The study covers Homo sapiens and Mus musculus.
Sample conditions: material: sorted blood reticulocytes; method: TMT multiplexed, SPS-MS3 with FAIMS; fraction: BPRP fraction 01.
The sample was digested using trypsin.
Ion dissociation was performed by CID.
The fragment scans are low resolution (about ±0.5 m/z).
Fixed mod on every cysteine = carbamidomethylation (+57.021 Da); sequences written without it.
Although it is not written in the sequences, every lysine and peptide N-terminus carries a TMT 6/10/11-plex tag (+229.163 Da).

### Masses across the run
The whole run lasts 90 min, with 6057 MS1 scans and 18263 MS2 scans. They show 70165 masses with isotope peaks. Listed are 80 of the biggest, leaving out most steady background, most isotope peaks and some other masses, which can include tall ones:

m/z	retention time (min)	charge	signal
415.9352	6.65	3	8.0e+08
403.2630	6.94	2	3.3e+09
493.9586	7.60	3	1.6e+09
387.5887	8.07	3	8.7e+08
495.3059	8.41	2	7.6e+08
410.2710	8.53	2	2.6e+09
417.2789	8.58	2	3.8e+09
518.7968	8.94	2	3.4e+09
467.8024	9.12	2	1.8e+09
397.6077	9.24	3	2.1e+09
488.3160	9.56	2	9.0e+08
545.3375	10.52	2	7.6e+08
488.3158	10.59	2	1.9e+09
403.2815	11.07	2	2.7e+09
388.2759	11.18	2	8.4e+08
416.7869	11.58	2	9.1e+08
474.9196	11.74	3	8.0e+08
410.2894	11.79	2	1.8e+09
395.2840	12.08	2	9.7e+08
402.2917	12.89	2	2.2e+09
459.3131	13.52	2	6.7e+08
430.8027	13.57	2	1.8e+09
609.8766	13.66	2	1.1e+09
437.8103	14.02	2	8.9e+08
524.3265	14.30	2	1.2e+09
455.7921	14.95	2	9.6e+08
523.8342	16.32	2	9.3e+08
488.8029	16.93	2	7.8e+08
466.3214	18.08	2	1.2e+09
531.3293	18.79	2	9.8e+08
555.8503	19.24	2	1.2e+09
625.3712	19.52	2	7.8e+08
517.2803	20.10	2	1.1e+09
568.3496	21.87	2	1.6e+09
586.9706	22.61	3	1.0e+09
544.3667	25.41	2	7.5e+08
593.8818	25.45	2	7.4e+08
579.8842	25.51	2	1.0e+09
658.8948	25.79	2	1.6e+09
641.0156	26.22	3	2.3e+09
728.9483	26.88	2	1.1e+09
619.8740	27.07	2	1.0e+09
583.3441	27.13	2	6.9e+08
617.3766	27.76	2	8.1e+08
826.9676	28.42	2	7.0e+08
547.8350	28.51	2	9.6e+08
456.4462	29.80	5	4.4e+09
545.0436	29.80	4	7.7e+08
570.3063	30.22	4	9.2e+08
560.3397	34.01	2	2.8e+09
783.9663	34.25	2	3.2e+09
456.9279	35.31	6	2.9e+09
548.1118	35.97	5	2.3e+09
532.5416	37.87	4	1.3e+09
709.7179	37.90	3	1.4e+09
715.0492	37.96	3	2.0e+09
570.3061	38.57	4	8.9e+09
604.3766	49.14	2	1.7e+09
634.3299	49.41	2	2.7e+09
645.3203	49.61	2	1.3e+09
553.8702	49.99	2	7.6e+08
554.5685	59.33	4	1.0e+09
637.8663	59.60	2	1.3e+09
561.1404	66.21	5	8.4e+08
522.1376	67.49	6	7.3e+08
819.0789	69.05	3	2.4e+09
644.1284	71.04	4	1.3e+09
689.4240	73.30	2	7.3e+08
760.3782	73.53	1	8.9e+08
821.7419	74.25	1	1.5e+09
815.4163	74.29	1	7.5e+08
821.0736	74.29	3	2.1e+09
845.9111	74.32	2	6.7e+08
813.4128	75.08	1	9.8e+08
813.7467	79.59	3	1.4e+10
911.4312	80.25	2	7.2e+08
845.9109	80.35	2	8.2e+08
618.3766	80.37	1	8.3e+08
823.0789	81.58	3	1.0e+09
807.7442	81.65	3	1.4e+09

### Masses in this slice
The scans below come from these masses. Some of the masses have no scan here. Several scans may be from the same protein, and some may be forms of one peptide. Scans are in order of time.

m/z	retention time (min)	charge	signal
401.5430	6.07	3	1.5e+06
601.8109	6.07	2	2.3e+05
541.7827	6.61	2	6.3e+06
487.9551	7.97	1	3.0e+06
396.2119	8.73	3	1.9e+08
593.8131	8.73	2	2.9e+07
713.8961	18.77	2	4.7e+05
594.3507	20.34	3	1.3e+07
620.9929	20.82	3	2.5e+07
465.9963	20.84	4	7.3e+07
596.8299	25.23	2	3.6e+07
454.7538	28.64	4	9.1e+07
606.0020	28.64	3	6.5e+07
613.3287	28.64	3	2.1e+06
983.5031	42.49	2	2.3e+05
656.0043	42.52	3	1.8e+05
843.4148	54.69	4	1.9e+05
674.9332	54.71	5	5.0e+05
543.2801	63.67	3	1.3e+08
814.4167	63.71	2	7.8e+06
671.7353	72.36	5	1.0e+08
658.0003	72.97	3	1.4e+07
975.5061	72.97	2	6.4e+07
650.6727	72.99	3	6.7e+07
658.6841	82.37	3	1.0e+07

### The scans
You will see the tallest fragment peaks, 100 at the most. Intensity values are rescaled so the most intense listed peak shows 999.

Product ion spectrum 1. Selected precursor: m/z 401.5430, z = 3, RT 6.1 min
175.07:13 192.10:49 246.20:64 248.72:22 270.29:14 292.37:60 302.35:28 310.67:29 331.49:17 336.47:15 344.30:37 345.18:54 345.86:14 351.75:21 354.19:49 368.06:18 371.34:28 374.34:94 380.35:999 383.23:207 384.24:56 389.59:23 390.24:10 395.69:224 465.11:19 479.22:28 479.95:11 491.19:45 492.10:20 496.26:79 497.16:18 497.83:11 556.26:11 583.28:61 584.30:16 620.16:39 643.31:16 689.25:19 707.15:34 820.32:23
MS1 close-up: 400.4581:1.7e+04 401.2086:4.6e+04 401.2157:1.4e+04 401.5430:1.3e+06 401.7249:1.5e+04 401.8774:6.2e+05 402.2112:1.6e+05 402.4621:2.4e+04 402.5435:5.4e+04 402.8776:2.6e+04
Ion assignments: 246.20 is y2, 383.23 is y3, 192.10 is y3^2+, 496.26 is y4, 248.72 is y4^2+, 583.28 is y5, 292.37 is y5^2+, 344.30 is b1, 491.19 is b2, 620.16 is b3, 707.15 is b4, 354.19 is b4^2+, 820.32 is b5, 345.18 is b4-H2O^2+, 395.69 is precursor-H2O^3+, 384.24 is y3 M+1, 492.10 is b2 M+1, 497.16 is y4 M+1, 584.30 is y5 M+1
Putative IDs:
1. NM[Oxidation]ESLHAR: near certain

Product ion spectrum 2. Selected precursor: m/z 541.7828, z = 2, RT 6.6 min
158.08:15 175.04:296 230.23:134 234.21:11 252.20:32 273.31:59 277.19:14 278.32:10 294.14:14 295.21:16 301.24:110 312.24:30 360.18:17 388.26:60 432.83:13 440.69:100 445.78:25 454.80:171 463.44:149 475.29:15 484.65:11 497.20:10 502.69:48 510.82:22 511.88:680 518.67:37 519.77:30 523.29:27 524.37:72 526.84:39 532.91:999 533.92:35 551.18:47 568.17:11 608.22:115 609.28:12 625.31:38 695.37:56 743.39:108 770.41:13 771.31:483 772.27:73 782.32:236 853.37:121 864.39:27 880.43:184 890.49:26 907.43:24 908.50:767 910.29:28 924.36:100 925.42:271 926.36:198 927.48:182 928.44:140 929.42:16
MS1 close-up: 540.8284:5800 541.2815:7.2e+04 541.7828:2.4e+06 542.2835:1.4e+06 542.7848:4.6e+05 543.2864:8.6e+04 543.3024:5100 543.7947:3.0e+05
Ion assignments: 175.04 is y1, 312.24 is y2, 695.37 is y5, 782.32 is y6, 301.24 is b1, 388.26 is b2, 551.18 is b3, 608.22 is b4, 771.31 is b5, 908.50 is b6, 454.80 is b6^2+, 890.49 is b6-H2O, 273.31 is a1, 523.29 is a3, 743.39 is a5, 880.43 is a6, 532.91 is precursor-H2O^2+, 609.28 is b4 M+1, 772.27 is b5 M+1
Putative IDs:
1. ASYGYHR: near certain

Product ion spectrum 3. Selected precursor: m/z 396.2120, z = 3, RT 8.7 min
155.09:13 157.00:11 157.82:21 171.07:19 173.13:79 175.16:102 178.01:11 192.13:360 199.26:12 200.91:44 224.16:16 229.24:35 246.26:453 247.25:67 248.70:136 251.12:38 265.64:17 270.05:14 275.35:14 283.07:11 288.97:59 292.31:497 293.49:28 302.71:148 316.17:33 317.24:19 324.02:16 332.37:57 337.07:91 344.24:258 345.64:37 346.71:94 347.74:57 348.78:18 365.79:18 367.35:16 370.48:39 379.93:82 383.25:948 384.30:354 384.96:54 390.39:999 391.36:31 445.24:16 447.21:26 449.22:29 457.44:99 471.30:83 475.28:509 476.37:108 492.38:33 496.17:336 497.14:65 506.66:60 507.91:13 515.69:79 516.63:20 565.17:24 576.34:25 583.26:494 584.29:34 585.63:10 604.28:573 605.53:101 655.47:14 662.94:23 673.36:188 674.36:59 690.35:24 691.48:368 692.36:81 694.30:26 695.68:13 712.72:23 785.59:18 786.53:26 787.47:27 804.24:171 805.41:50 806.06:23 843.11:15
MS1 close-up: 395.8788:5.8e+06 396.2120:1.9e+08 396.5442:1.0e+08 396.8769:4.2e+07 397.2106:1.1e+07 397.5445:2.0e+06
Relative to scan 1, this peptide measures about 15.99 Da lighter. The peaks in common include that scan's b1, y2, y3, y3^2+, y4, y4^2+, y5 and y5^2+. Shifted by that mass: scan 1's b2 to 475.28, b3 to 604.28, b4 to 691.48, b5 to 804.24.
Ion assignments: 175.16 is y1, 246.26 is y2, 383.25 is y3, 192.13 is y3^2+, 496.17 is y4, 248.70 is y4^2+, 583.26 is y5, 292.31 is y5^2+, 344.24 is b1, 475.28 is b2, 604.28 is b3, 302.71 is b3^2+, 691.48 is b4, 804.24 is b5, 471.30 is b6^2+, 673.36 is b4-H2O, 337.07 is b4-H2O^2+, 316.17 is a1, 447.21 is a2, 576.34 is a3, 390.39 is precursor-H2O^3+, 384.30 is y3 M+1, 476.37 is b2 M+1, 497.14 is y4 M+1, 584.29 is y5 M+1, 692.36 is b4 M+1, 805.41 is b5 M+1
Putative IDs:
1. NMESLHAR: near certain

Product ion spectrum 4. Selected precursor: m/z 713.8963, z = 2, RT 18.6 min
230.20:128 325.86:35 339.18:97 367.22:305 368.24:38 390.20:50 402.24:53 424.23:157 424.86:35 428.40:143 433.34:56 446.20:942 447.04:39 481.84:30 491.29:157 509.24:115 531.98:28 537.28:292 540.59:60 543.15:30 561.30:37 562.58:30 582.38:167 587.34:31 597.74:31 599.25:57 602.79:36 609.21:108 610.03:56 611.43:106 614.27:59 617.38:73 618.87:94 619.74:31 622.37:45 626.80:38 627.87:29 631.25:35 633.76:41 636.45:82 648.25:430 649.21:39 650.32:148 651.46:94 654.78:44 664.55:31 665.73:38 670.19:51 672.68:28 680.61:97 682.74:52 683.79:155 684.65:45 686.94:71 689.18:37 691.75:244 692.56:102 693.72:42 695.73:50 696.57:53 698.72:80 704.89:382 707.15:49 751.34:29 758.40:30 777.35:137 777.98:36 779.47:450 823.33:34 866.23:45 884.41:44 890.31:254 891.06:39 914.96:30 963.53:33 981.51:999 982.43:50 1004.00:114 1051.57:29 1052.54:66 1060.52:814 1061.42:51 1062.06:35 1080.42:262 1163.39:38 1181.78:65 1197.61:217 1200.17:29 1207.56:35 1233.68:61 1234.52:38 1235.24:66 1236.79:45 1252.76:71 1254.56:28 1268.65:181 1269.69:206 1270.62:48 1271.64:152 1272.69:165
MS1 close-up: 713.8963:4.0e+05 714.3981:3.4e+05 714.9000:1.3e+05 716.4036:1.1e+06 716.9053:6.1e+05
Ion assignments: 446.20 is y4, 561.30 is y5, 648.25 is y6, 777.35 is y7, 890.31 is y8, 1060.52 is y10, 367.22 is b1, 424.23 is b2, 537.28 is b3, 650.32 is b4, 779.47 is b5, 981.51 is b7, 491.29 is b7^2+, 1080.42 is b8, 1252.76 is b10, 543.15 is y5-H2O, 631.25 is y6-NH3, 963.53 is b7-H2O, 339.18 is a1, 509.24 is a3, 622.37 is a4, 1052.54 is a8, 704.89 is precursor-H2O^2+, 368.24 is b1 M+1, 447.04 is y4 M+1, 649.21 is y6 M+1, 982.43 is b7 M+1, 1061.42 is y10 M+1
Putative IDs:
1. HGLLESDVTAR: near certain

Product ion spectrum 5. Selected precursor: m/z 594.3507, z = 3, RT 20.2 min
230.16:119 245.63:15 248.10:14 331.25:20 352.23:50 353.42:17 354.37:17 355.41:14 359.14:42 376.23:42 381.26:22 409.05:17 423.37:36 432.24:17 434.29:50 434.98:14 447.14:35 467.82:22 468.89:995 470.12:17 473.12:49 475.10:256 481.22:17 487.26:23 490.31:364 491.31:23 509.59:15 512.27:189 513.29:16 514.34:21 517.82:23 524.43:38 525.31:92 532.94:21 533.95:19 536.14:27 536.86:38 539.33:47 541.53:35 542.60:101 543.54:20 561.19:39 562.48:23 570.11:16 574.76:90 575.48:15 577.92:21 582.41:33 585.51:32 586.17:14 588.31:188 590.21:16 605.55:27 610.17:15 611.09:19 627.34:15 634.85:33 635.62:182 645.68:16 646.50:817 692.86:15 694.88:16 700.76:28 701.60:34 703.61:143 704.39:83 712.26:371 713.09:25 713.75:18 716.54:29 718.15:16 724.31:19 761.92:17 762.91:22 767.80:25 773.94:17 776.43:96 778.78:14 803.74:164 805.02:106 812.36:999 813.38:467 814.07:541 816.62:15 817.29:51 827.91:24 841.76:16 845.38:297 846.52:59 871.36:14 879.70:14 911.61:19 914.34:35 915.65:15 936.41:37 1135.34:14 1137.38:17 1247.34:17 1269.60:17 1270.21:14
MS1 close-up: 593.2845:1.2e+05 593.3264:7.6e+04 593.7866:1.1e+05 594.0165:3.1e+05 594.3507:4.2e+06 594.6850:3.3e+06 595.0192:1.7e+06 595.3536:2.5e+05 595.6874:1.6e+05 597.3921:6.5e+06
Ion assignments: no ion series assigned
Putative IDs: none found

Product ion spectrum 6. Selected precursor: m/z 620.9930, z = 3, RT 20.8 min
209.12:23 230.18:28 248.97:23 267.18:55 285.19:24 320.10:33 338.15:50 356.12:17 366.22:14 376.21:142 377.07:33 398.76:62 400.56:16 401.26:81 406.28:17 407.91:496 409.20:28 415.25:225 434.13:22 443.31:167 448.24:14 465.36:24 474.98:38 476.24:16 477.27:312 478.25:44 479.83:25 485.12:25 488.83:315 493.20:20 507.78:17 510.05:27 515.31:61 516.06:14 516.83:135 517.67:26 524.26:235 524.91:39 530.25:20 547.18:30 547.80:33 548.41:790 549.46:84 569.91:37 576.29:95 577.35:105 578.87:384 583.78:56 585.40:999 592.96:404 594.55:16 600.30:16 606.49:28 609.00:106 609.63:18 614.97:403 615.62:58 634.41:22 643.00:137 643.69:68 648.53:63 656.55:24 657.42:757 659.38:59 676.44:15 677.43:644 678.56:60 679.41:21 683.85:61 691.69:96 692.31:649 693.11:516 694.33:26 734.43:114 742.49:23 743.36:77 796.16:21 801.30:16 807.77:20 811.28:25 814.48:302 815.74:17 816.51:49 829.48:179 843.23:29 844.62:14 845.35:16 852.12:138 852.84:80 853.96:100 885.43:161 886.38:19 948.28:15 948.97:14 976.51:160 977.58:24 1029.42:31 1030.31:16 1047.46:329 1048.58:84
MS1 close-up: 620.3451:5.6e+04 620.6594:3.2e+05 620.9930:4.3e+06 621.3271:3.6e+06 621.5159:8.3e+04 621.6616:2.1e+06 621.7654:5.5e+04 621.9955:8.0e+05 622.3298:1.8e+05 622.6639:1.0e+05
Ion assignments: 376.21 is y1, 477.27 is y2, 548.41 is y3, 677.43 is y4, 814.48 is y5, 407.91 is y5^2+, 885.43 is y6, 443.31 is y6^2+, 516.83 is y7^2+, 585.40 is y8^2+, 643.00 is y9^2+, 577.35 is b3, 692.31 is b4, 829.48 is b5, 415.25 is b5^2+, 976.51 is b6, 488.83 is b6^2+, 1047.46 is b7, 524.26 is b7^2+, 592.96 is b8^2+, 657.42 is b9^2+, 659.38 is y4-H2O, 576.29 is y8-H2O^2+, 614.97 is precursor-H2O^3+, 377.07 is y1 M+1, 478.25 is y2 M+1, 549.46 is y3 M+1, 678.56 is y4 M+1, 886.38 is y6 M+1, 977.58 is b6 M+1, 1048.58 is b7 M+1
Putative IDs:
1. FAEDHFAHEATK: near certain

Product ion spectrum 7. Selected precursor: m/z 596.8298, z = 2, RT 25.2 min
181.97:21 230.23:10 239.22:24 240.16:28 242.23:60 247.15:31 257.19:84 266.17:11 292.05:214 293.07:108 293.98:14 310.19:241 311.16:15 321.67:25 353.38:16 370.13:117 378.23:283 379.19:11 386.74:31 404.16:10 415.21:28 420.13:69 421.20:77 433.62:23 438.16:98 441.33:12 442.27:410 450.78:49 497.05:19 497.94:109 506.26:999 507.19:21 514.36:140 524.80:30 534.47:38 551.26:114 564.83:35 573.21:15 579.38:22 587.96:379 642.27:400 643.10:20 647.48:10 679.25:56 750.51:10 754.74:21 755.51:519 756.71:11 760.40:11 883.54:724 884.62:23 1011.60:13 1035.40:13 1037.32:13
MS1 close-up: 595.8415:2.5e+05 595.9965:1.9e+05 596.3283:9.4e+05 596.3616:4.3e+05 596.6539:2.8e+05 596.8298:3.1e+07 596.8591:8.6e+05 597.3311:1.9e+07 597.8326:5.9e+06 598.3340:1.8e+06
Ion assignments: 181.97 is y1, 310.19 is y2, 438.16 is y3, 551.26 is y4, 679.25 is y5, 415.21 is b2, 514.36 is b3, 642.27 is b4, 755.51 is b5, 883.54 is b6, 1011.60 is b7, 292.05 is y2-H2O, 420.13 is y3-H2O, 421.20 is y3-NH3, 587.96 is precursor-H2O^2+, 643.10 is b4 M+1, 884.62 is b6 M+1
Putative IDs:
1. ANVQLQQY: near certain

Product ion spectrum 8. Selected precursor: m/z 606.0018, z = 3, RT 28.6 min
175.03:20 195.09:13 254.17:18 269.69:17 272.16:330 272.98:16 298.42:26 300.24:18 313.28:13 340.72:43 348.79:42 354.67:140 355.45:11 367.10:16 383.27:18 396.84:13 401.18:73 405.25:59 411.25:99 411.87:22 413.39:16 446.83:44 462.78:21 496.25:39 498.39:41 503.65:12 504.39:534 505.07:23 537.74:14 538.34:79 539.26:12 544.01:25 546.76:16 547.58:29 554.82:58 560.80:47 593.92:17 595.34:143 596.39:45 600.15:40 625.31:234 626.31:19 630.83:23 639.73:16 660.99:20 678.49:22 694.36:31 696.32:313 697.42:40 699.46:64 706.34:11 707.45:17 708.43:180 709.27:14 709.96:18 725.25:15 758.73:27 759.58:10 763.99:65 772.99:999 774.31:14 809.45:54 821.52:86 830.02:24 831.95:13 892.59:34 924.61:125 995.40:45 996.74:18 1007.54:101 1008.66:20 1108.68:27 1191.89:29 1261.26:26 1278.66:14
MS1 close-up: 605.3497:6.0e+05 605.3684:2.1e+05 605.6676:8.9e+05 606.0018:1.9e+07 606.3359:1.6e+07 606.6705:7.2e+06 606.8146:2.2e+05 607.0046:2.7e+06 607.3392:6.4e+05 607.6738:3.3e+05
Ion assignments: 272.16 is y2, 401.18 is y3, 538.34 is y4, 625.31 is y5, 696.32 is y6, 348.79 is y6^2+, 809.45 is y7, 405.25 is y7^2+, 924.61 is y8, 462.78 is y8^2+, 995.40 is y9, 498.39 is y9^2+, 1108.68 is y10, 554.82 is y10^2+, 496.25 is b2, 595.34 is b3, 298.42 is b3^2+, 354.67 is b4^2+, 821.52 is b5, 411.25 is b5^2+, 892.59 is b6, 446.83 is b6^2+, 1007.54 is b7, 504.39 is b7^2+, 560.80 is b8^2+, 772.99 is b12^2+, 630.83 is b10-H2O^2+, 699.46 is b11-H2O^2+, 763.99 is b12-H2O^2+, 708.43 is b4 or b11^2+, 539.26 is y4 M+1, 626.31 is y5 M+1, 697.42 is y6 M+1, 1008.66 is b7 M+1
Putative IDs:
1. HEVILADIASHEPR: near certain

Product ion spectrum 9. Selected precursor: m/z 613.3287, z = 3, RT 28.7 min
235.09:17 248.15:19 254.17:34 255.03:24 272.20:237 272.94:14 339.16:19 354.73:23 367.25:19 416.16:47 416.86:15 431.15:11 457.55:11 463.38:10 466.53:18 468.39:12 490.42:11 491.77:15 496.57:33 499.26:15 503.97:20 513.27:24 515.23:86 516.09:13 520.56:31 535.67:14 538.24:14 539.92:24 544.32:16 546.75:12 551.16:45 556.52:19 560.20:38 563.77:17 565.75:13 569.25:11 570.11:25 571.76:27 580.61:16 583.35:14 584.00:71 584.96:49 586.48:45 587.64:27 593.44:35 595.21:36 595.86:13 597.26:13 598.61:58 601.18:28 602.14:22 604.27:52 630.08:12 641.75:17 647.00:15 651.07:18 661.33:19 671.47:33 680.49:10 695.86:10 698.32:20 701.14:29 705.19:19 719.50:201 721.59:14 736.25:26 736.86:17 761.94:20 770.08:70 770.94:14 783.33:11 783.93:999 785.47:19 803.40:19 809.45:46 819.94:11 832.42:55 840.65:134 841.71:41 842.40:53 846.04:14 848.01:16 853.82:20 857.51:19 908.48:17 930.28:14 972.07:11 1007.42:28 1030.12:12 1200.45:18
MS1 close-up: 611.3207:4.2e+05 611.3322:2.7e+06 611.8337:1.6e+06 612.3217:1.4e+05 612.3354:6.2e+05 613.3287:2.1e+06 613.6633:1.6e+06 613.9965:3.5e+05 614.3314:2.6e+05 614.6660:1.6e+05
Relative to scan 8, this peptide measures about 21.98 Da heavier. Recurring here: scan 8's b3, b4^2+, y2 and y7. Shifted by that mass, divided by the ion's charge: scan 8's b7^2+ to 515.23, b8^2+ to 571.76, b12^2+ to 783.93.
Ion assignments: 272.20 is y2, 809.45 is y7, 595.21 is b3, 354.73 is b4^2+, 515.23 is b7^2+, 571.76 is b8^2+, 719.50 is b11^2+, 783.93 is b12^2+, 832.42 is b13^2+, 254.17 is y2-H2O
Putative IDs:
1. HEVILADIASHEPR, carrying a sodium ion in place of a proton (+21.982 Da) at an undetermined site: very likely

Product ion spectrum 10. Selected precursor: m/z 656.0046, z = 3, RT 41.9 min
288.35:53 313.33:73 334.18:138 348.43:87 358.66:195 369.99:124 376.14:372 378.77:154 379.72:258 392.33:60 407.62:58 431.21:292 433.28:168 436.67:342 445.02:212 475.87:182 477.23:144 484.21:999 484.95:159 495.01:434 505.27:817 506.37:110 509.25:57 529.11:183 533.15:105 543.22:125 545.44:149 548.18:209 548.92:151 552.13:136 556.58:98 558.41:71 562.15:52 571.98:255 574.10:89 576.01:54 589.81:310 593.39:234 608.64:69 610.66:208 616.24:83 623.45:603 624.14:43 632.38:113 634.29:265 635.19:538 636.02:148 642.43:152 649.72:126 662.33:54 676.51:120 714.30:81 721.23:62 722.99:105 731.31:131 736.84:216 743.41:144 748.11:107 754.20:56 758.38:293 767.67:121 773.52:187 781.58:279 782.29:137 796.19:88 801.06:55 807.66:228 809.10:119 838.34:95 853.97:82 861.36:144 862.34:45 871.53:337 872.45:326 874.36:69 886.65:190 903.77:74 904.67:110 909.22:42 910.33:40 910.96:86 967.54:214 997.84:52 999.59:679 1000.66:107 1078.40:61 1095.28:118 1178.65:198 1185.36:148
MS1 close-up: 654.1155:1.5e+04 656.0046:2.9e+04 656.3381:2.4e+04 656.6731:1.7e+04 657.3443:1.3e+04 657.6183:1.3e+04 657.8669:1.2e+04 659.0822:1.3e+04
Ion assignments: 376.14 is y1, 505.27 is y2, 634.29 is y3, 781.58 is y4, 967.54 is y5, 484.21 is y5^2+, 548.18 is y6^2+, 558.41 is b3, 758.38 is b5, 871.53 is b6, 436.67 is b6^2+, 999.59 is b7, 593.39 is b8^2+, 731.31 is b10^2+, 796.19 is b11^2+, 506.37 is y2 M+1, 1000.66 is b7 M+1
Putative IDs:
1. DVNEAIQWM[Oxidation]EEK: near certain

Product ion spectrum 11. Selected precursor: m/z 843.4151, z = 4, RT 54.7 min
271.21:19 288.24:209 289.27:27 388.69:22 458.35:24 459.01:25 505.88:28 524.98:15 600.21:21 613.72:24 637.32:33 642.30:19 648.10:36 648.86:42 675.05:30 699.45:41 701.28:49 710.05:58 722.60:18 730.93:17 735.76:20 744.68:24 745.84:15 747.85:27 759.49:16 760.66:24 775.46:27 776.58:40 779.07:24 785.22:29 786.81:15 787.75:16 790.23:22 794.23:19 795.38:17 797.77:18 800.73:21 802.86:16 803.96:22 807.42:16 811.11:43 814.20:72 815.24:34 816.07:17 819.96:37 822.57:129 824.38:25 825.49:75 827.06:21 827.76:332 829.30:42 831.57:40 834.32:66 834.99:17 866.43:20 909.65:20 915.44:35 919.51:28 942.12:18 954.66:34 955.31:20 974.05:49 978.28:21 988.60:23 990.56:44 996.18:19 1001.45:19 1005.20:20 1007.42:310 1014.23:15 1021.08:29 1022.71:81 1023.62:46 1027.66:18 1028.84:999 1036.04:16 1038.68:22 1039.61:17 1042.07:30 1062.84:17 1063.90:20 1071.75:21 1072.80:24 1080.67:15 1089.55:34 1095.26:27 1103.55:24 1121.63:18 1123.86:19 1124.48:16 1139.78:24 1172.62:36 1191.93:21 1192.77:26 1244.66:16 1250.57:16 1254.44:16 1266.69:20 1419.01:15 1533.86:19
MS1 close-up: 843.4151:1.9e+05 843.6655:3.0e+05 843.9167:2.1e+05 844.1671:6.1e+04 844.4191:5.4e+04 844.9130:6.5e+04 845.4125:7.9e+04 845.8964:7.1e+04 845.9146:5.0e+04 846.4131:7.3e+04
Ion assignments: 776.58 is y14^2+, 600.21 is b3, 699.45 is b4, 915.44 is b6, 1028.84 is b7, 974.05 is b15^2+, 1038.68 is b16^2+, 1095.26 is b17^2+, 827.76 is b20^3+
Putative IDs:
1. QNQVDTLTDM[Oxidation]AAHFEEIGHPDSGDIRAR isolated at M+2: very likely

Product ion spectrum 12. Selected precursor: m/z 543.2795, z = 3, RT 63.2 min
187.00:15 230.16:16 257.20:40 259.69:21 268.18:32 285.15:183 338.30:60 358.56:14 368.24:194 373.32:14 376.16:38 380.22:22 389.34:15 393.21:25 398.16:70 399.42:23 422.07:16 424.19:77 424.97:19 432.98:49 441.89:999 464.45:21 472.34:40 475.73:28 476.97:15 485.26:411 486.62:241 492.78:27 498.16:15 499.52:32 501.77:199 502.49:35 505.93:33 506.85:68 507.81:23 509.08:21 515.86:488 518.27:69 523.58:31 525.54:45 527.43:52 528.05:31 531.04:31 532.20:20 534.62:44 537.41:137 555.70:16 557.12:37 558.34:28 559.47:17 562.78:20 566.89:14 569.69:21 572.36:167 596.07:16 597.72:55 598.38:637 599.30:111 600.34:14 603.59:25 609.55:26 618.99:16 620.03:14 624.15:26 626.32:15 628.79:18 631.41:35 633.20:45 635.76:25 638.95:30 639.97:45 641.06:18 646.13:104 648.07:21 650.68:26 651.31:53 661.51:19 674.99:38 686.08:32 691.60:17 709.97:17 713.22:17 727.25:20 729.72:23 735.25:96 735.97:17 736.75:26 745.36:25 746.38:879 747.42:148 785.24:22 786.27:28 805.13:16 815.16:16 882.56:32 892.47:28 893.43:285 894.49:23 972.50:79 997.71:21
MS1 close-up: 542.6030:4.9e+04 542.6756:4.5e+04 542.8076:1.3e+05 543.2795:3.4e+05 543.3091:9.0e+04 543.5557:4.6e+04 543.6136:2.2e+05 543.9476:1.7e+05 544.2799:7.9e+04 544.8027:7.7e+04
Ion assignments: 485.26 is y3, 598.38 is y4, 368.24 is y5^2+, 882.56 is y6, 441.89 is y6^2+, 518.27 is b2, 631.41 is b3, 746.38 is b4, 893.43 is b5, 515.86 is b6^2+, 572.36 is b7^2+, 646.13 is b8^2+, 537.41 is precursor-H2O^3+, 599.30 is y4 M+1, 747.42 is b4 M+1, 894.49 is b5 M+1
Putative IDs:
1. QCLDFHLFYR: near certain

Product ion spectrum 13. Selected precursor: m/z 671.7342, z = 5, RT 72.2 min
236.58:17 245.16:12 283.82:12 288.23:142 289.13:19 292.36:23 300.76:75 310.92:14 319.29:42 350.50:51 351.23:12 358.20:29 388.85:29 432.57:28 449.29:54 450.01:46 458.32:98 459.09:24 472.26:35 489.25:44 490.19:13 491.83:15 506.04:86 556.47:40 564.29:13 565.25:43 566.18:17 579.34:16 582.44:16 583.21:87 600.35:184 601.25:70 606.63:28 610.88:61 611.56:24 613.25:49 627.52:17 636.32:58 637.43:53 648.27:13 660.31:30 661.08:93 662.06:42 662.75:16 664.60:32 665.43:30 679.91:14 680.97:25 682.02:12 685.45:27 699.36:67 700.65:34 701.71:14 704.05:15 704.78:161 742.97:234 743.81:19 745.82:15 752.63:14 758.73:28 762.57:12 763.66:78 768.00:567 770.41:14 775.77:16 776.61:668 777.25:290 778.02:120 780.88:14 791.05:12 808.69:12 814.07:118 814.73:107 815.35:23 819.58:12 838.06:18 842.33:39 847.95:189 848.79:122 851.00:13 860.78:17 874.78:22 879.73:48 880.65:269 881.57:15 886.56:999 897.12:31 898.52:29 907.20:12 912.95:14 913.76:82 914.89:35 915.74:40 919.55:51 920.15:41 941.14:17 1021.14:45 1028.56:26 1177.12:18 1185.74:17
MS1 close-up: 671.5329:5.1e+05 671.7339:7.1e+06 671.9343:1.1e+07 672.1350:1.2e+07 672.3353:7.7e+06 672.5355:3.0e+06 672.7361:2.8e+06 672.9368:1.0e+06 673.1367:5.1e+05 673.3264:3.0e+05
Ion assignments: 776.61 is y14^2+, 358.20 is b1, 472.26 is b2, 600.35 is b3, 699.36 is b4, 458.32 is b6^2+, 1028.56 is b7, 583.21 is b3-NH3, 898.52 is b6-NH3, 601.25 is b3 M+1
Putative IDs:
1. QNQVDTLTDMAAHFEEIGHPDSGDIRAR isolated at M+2: toss-up

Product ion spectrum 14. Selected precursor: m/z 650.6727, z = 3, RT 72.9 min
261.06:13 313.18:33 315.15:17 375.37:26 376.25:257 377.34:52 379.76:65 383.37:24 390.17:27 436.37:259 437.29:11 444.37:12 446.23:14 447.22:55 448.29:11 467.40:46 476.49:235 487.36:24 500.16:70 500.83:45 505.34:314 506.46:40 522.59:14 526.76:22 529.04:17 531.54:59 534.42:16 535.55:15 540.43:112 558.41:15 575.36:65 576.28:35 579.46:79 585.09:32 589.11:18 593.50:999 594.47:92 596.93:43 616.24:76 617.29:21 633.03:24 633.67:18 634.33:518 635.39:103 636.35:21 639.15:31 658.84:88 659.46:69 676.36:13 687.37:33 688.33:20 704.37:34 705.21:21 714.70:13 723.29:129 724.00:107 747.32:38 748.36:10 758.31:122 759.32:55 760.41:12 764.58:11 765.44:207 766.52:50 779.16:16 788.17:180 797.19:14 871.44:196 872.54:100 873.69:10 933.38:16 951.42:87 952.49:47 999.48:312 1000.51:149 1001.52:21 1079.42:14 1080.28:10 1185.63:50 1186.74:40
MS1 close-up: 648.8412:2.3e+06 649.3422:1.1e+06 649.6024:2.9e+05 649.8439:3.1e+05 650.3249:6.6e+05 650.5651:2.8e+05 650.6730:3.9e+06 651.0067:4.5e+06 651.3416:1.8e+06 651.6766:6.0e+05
Against scan 10, the neutral mass is about 16.00 Da lighter. The peaks in common include scan 10's b5, b6, b6^2+, b7, b8^2+, y1, y2 and y3. Moved by the same mass, divided by the ion's charge: scan 10's b10^2+ to 723.29, b11^2+ to 788.17, y4 to 765.44, y5 to 951.42, y5^2+ to 476.49.
Ion assignments: 376.25 is y1, 505.34 is y2, 634.33 is y3, 765.44 is y4, 383.37 is y4^2+, 951.42 is y5, 476.49 is y5^2+, 540.43 is y6^2+, 596.93 is y7^2+, 687.37 is b4, 758.31 is b5, 871.44 is b6, 436.37 is b6^2+, 999.48 is b7, 500.16 is b7^2+, 1185.63 is b8, 593.50 is b8^2+, 658.84 is b9^2+, 723.29 is b10^2+, 788.17 is b11^2+, 487.36 is y2-H2O, 616.24 is y3-H2O, 747.32 is y4-H2O, 377.34 is y1 M+1, 506.46 is y2 M+1, 635.39 is y3 M+1, 748.36 is y4-H2O M+1, 759.32 is b5 M+1, 766.52 is y4 M+1, 872.54 is b6 M+1, 952.49 is y5 M+1, 1000.51 is b7 M+1, 1186.74 is b8 M+1
Putative IDs:
1. DVNEAIQWMEEK: near certain

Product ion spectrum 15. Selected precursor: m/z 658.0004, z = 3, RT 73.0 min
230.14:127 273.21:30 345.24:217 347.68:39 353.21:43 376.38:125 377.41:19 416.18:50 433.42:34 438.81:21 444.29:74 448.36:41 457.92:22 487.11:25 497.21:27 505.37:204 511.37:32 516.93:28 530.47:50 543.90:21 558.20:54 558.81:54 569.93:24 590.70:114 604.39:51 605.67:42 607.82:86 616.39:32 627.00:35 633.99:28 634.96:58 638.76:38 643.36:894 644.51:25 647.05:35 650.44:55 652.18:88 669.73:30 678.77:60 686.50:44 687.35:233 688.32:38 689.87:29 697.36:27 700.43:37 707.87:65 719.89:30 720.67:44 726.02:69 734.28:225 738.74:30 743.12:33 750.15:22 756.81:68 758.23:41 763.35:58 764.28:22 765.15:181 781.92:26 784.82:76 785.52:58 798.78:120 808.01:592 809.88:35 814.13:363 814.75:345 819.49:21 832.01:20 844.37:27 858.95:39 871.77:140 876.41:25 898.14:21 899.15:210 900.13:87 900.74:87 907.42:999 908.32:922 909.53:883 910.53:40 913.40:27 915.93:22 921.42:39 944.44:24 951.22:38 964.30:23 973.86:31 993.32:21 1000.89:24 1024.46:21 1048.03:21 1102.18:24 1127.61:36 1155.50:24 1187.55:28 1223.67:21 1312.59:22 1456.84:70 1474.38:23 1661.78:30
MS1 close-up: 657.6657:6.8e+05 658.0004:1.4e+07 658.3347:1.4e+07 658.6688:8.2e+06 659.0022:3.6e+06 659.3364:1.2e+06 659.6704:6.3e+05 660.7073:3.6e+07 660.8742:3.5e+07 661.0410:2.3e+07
Relative to scan 14, this peptide measures about 21.98 Da heavier. Shared peaks include that scan's b4, y1 and y2. Moved by the same mass, divided by the ion's charge: scan 14's b10^2+ to 734.28, b11^2+ to 798.78, y7^2+ to 607.82.
Ion assignments: 376.38 is y1, 505.37 is y2, 607.82 is y7^2+, 643.36 is y8^2+, 707.87 is y9^2+, 765.15 is y10^2+, 814.13 is y11^2+, 345.24 is b1, 444.29 is b2, 687.35 is b4, 734.28 is b10^2+, 798.78 is b11^2+, 652.18 is precursor-H2O^3+, 377.41 is y1 M+1, 688.32 is b4 M+1
Putative IDs:
1. DVNEAIQWMEEK with a sodium ion in place of a proton (+21.982 Da) (unlocalised): very likely

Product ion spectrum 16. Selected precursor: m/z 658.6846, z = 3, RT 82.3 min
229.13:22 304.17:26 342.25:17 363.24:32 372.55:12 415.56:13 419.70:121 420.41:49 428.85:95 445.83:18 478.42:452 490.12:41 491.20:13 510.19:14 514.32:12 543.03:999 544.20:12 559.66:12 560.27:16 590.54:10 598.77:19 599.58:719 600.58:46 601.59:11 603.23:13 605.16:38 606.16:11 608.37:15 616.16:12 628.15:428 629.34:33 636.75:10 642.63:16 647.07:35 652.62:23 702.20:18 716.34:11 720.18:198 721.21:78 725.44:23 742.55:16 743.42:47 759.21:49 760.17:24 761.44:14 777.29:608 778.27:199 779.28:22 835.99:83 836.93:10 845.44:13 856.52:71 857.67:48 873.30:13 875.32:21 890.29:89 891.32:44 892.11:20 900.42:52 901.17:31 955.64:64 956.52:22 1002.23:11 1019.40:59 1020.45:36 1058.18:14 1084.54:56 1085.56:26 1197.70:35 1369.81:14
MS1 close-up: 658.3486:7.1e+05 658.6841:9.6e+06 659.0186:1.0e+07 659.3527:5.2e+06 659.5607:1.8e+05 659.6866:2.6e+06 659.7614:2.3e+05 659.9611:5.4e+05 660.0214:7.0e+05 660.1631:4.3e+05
Ion assignments: 304.17 is y2, 490.12 is y3, 605.16 is y4, 720.18 is y5, 777.29 is y6, 890.29 is y7, 1019.40 is y8, 743.42 is b5, 856.52 is b6, 428.85 is b6^2+, 955.64 is b7, 478.42 is b7^2+, 1084.54 is b8, 543.03 is b8^2+, 1197.70 is b9, 599.58 is b9^2+, 628.15 is b10^2+, 835.99 is b13^2+, 900.42 is b14^2+, 759.21 is y6-H2O, 725.44 is b5-H2O, 419.70 is b6-H2O^2+, 652.62 is precursor-H2O^3+, 491.20 is y3 M+1, 606.16 is y4 M+1, 721.21 is y5 M+1, 778.27 is y6 M+1, 857.67 is b6 M+1, 891.32 is y7 M+1, 956.52 is b7 M+1, 1020.45 is y8 M+1, 1085.56 is b8 M+1
Putative IDs:
1. EAIVTLVELGDDWER: near certain

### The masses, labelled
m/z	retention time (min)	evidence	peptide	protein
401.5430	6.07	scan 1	NM[Oxidation]ESLHAR	Spta1
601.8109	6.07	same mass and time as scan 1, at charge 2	NM[Oxidation]ESLHAR	Spta1
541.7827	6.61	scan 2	ASYGYHR	Spta1
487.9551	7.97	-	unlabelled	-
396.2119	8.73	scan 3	NMESLHAR	Spta1
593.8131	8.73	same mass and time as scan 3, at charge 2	NMESLHAR	Spta1
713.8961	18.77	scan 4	HGLLESDVTAR	Spta1
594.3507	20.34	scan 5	unlabelled	-
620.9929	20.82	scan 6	FAEDHFAHEATK	Spta1
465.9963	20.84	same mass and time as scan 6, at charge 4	FAEDHFAHEATK	Spta1
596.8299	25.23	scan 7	ANVQLQQY	Spta1
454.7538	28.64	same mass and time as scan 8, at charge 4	HEVILADIASHEPR	Spta1
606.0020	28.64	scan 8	HEVILADIASHEPR	Spta1
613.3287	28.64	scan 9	HEVILADIASHEPR with a sodium ion in place of a proton (+21.982 Da) (unlocalised)	Spta1
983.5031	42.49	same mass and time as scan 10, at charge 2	DVNEAIQWM[Oxidation]EEK	Spta1
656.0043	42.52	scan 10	DVNEAIQWM[Oxidation]EEK	Spta1
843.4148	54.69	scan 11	QNQVDTLTDM[Oxidation]AAHFEEIGHPDSGDIRAR isolated at M+2	Spta1
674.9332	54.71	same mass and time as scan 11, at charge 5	QNQVDTLTDM[Oxidation]AAHFEEIGHPDSGDIRAR isolated at M+2	Spta1
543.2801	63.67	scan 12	QCLDFHLFYR	Spta1
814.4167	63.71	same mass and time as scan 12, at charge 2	QCLDFHLFYR	Spta1
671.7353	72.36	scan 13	QNQVDTLTDMAAHFEEIGHPDSGDIRAR isolated at M+2 (only a guess)	Spta1, if the peptide is right
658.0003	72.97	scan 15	DVNEAIQWMEEK plus a sodium ion in place of a proton (+21.982 Da), site not determined	Spta1
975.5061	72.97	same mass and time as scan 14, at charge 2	DVNEAIQWMEEK	Spta1
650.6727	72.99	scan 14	DVNEAIQWMEEK	Spta1
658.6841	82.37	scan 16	EAIVTLVELGDDWER	Spta1

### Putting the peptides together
- Scans 1, 2, 3, 4, 6, 7, 8, 9, 10, 11, 12, 14, 15 and 16: 10 peptides of Spectrin alpha chain, erythrocytic 1 (Spta1, P08032). These scans cover residues 117-128, 176-190, 270-281, 366-372, 472-481, 727-765, 833-846, 878-885 and 895-902 of its 2415 residues. Scan 13 may belong here too.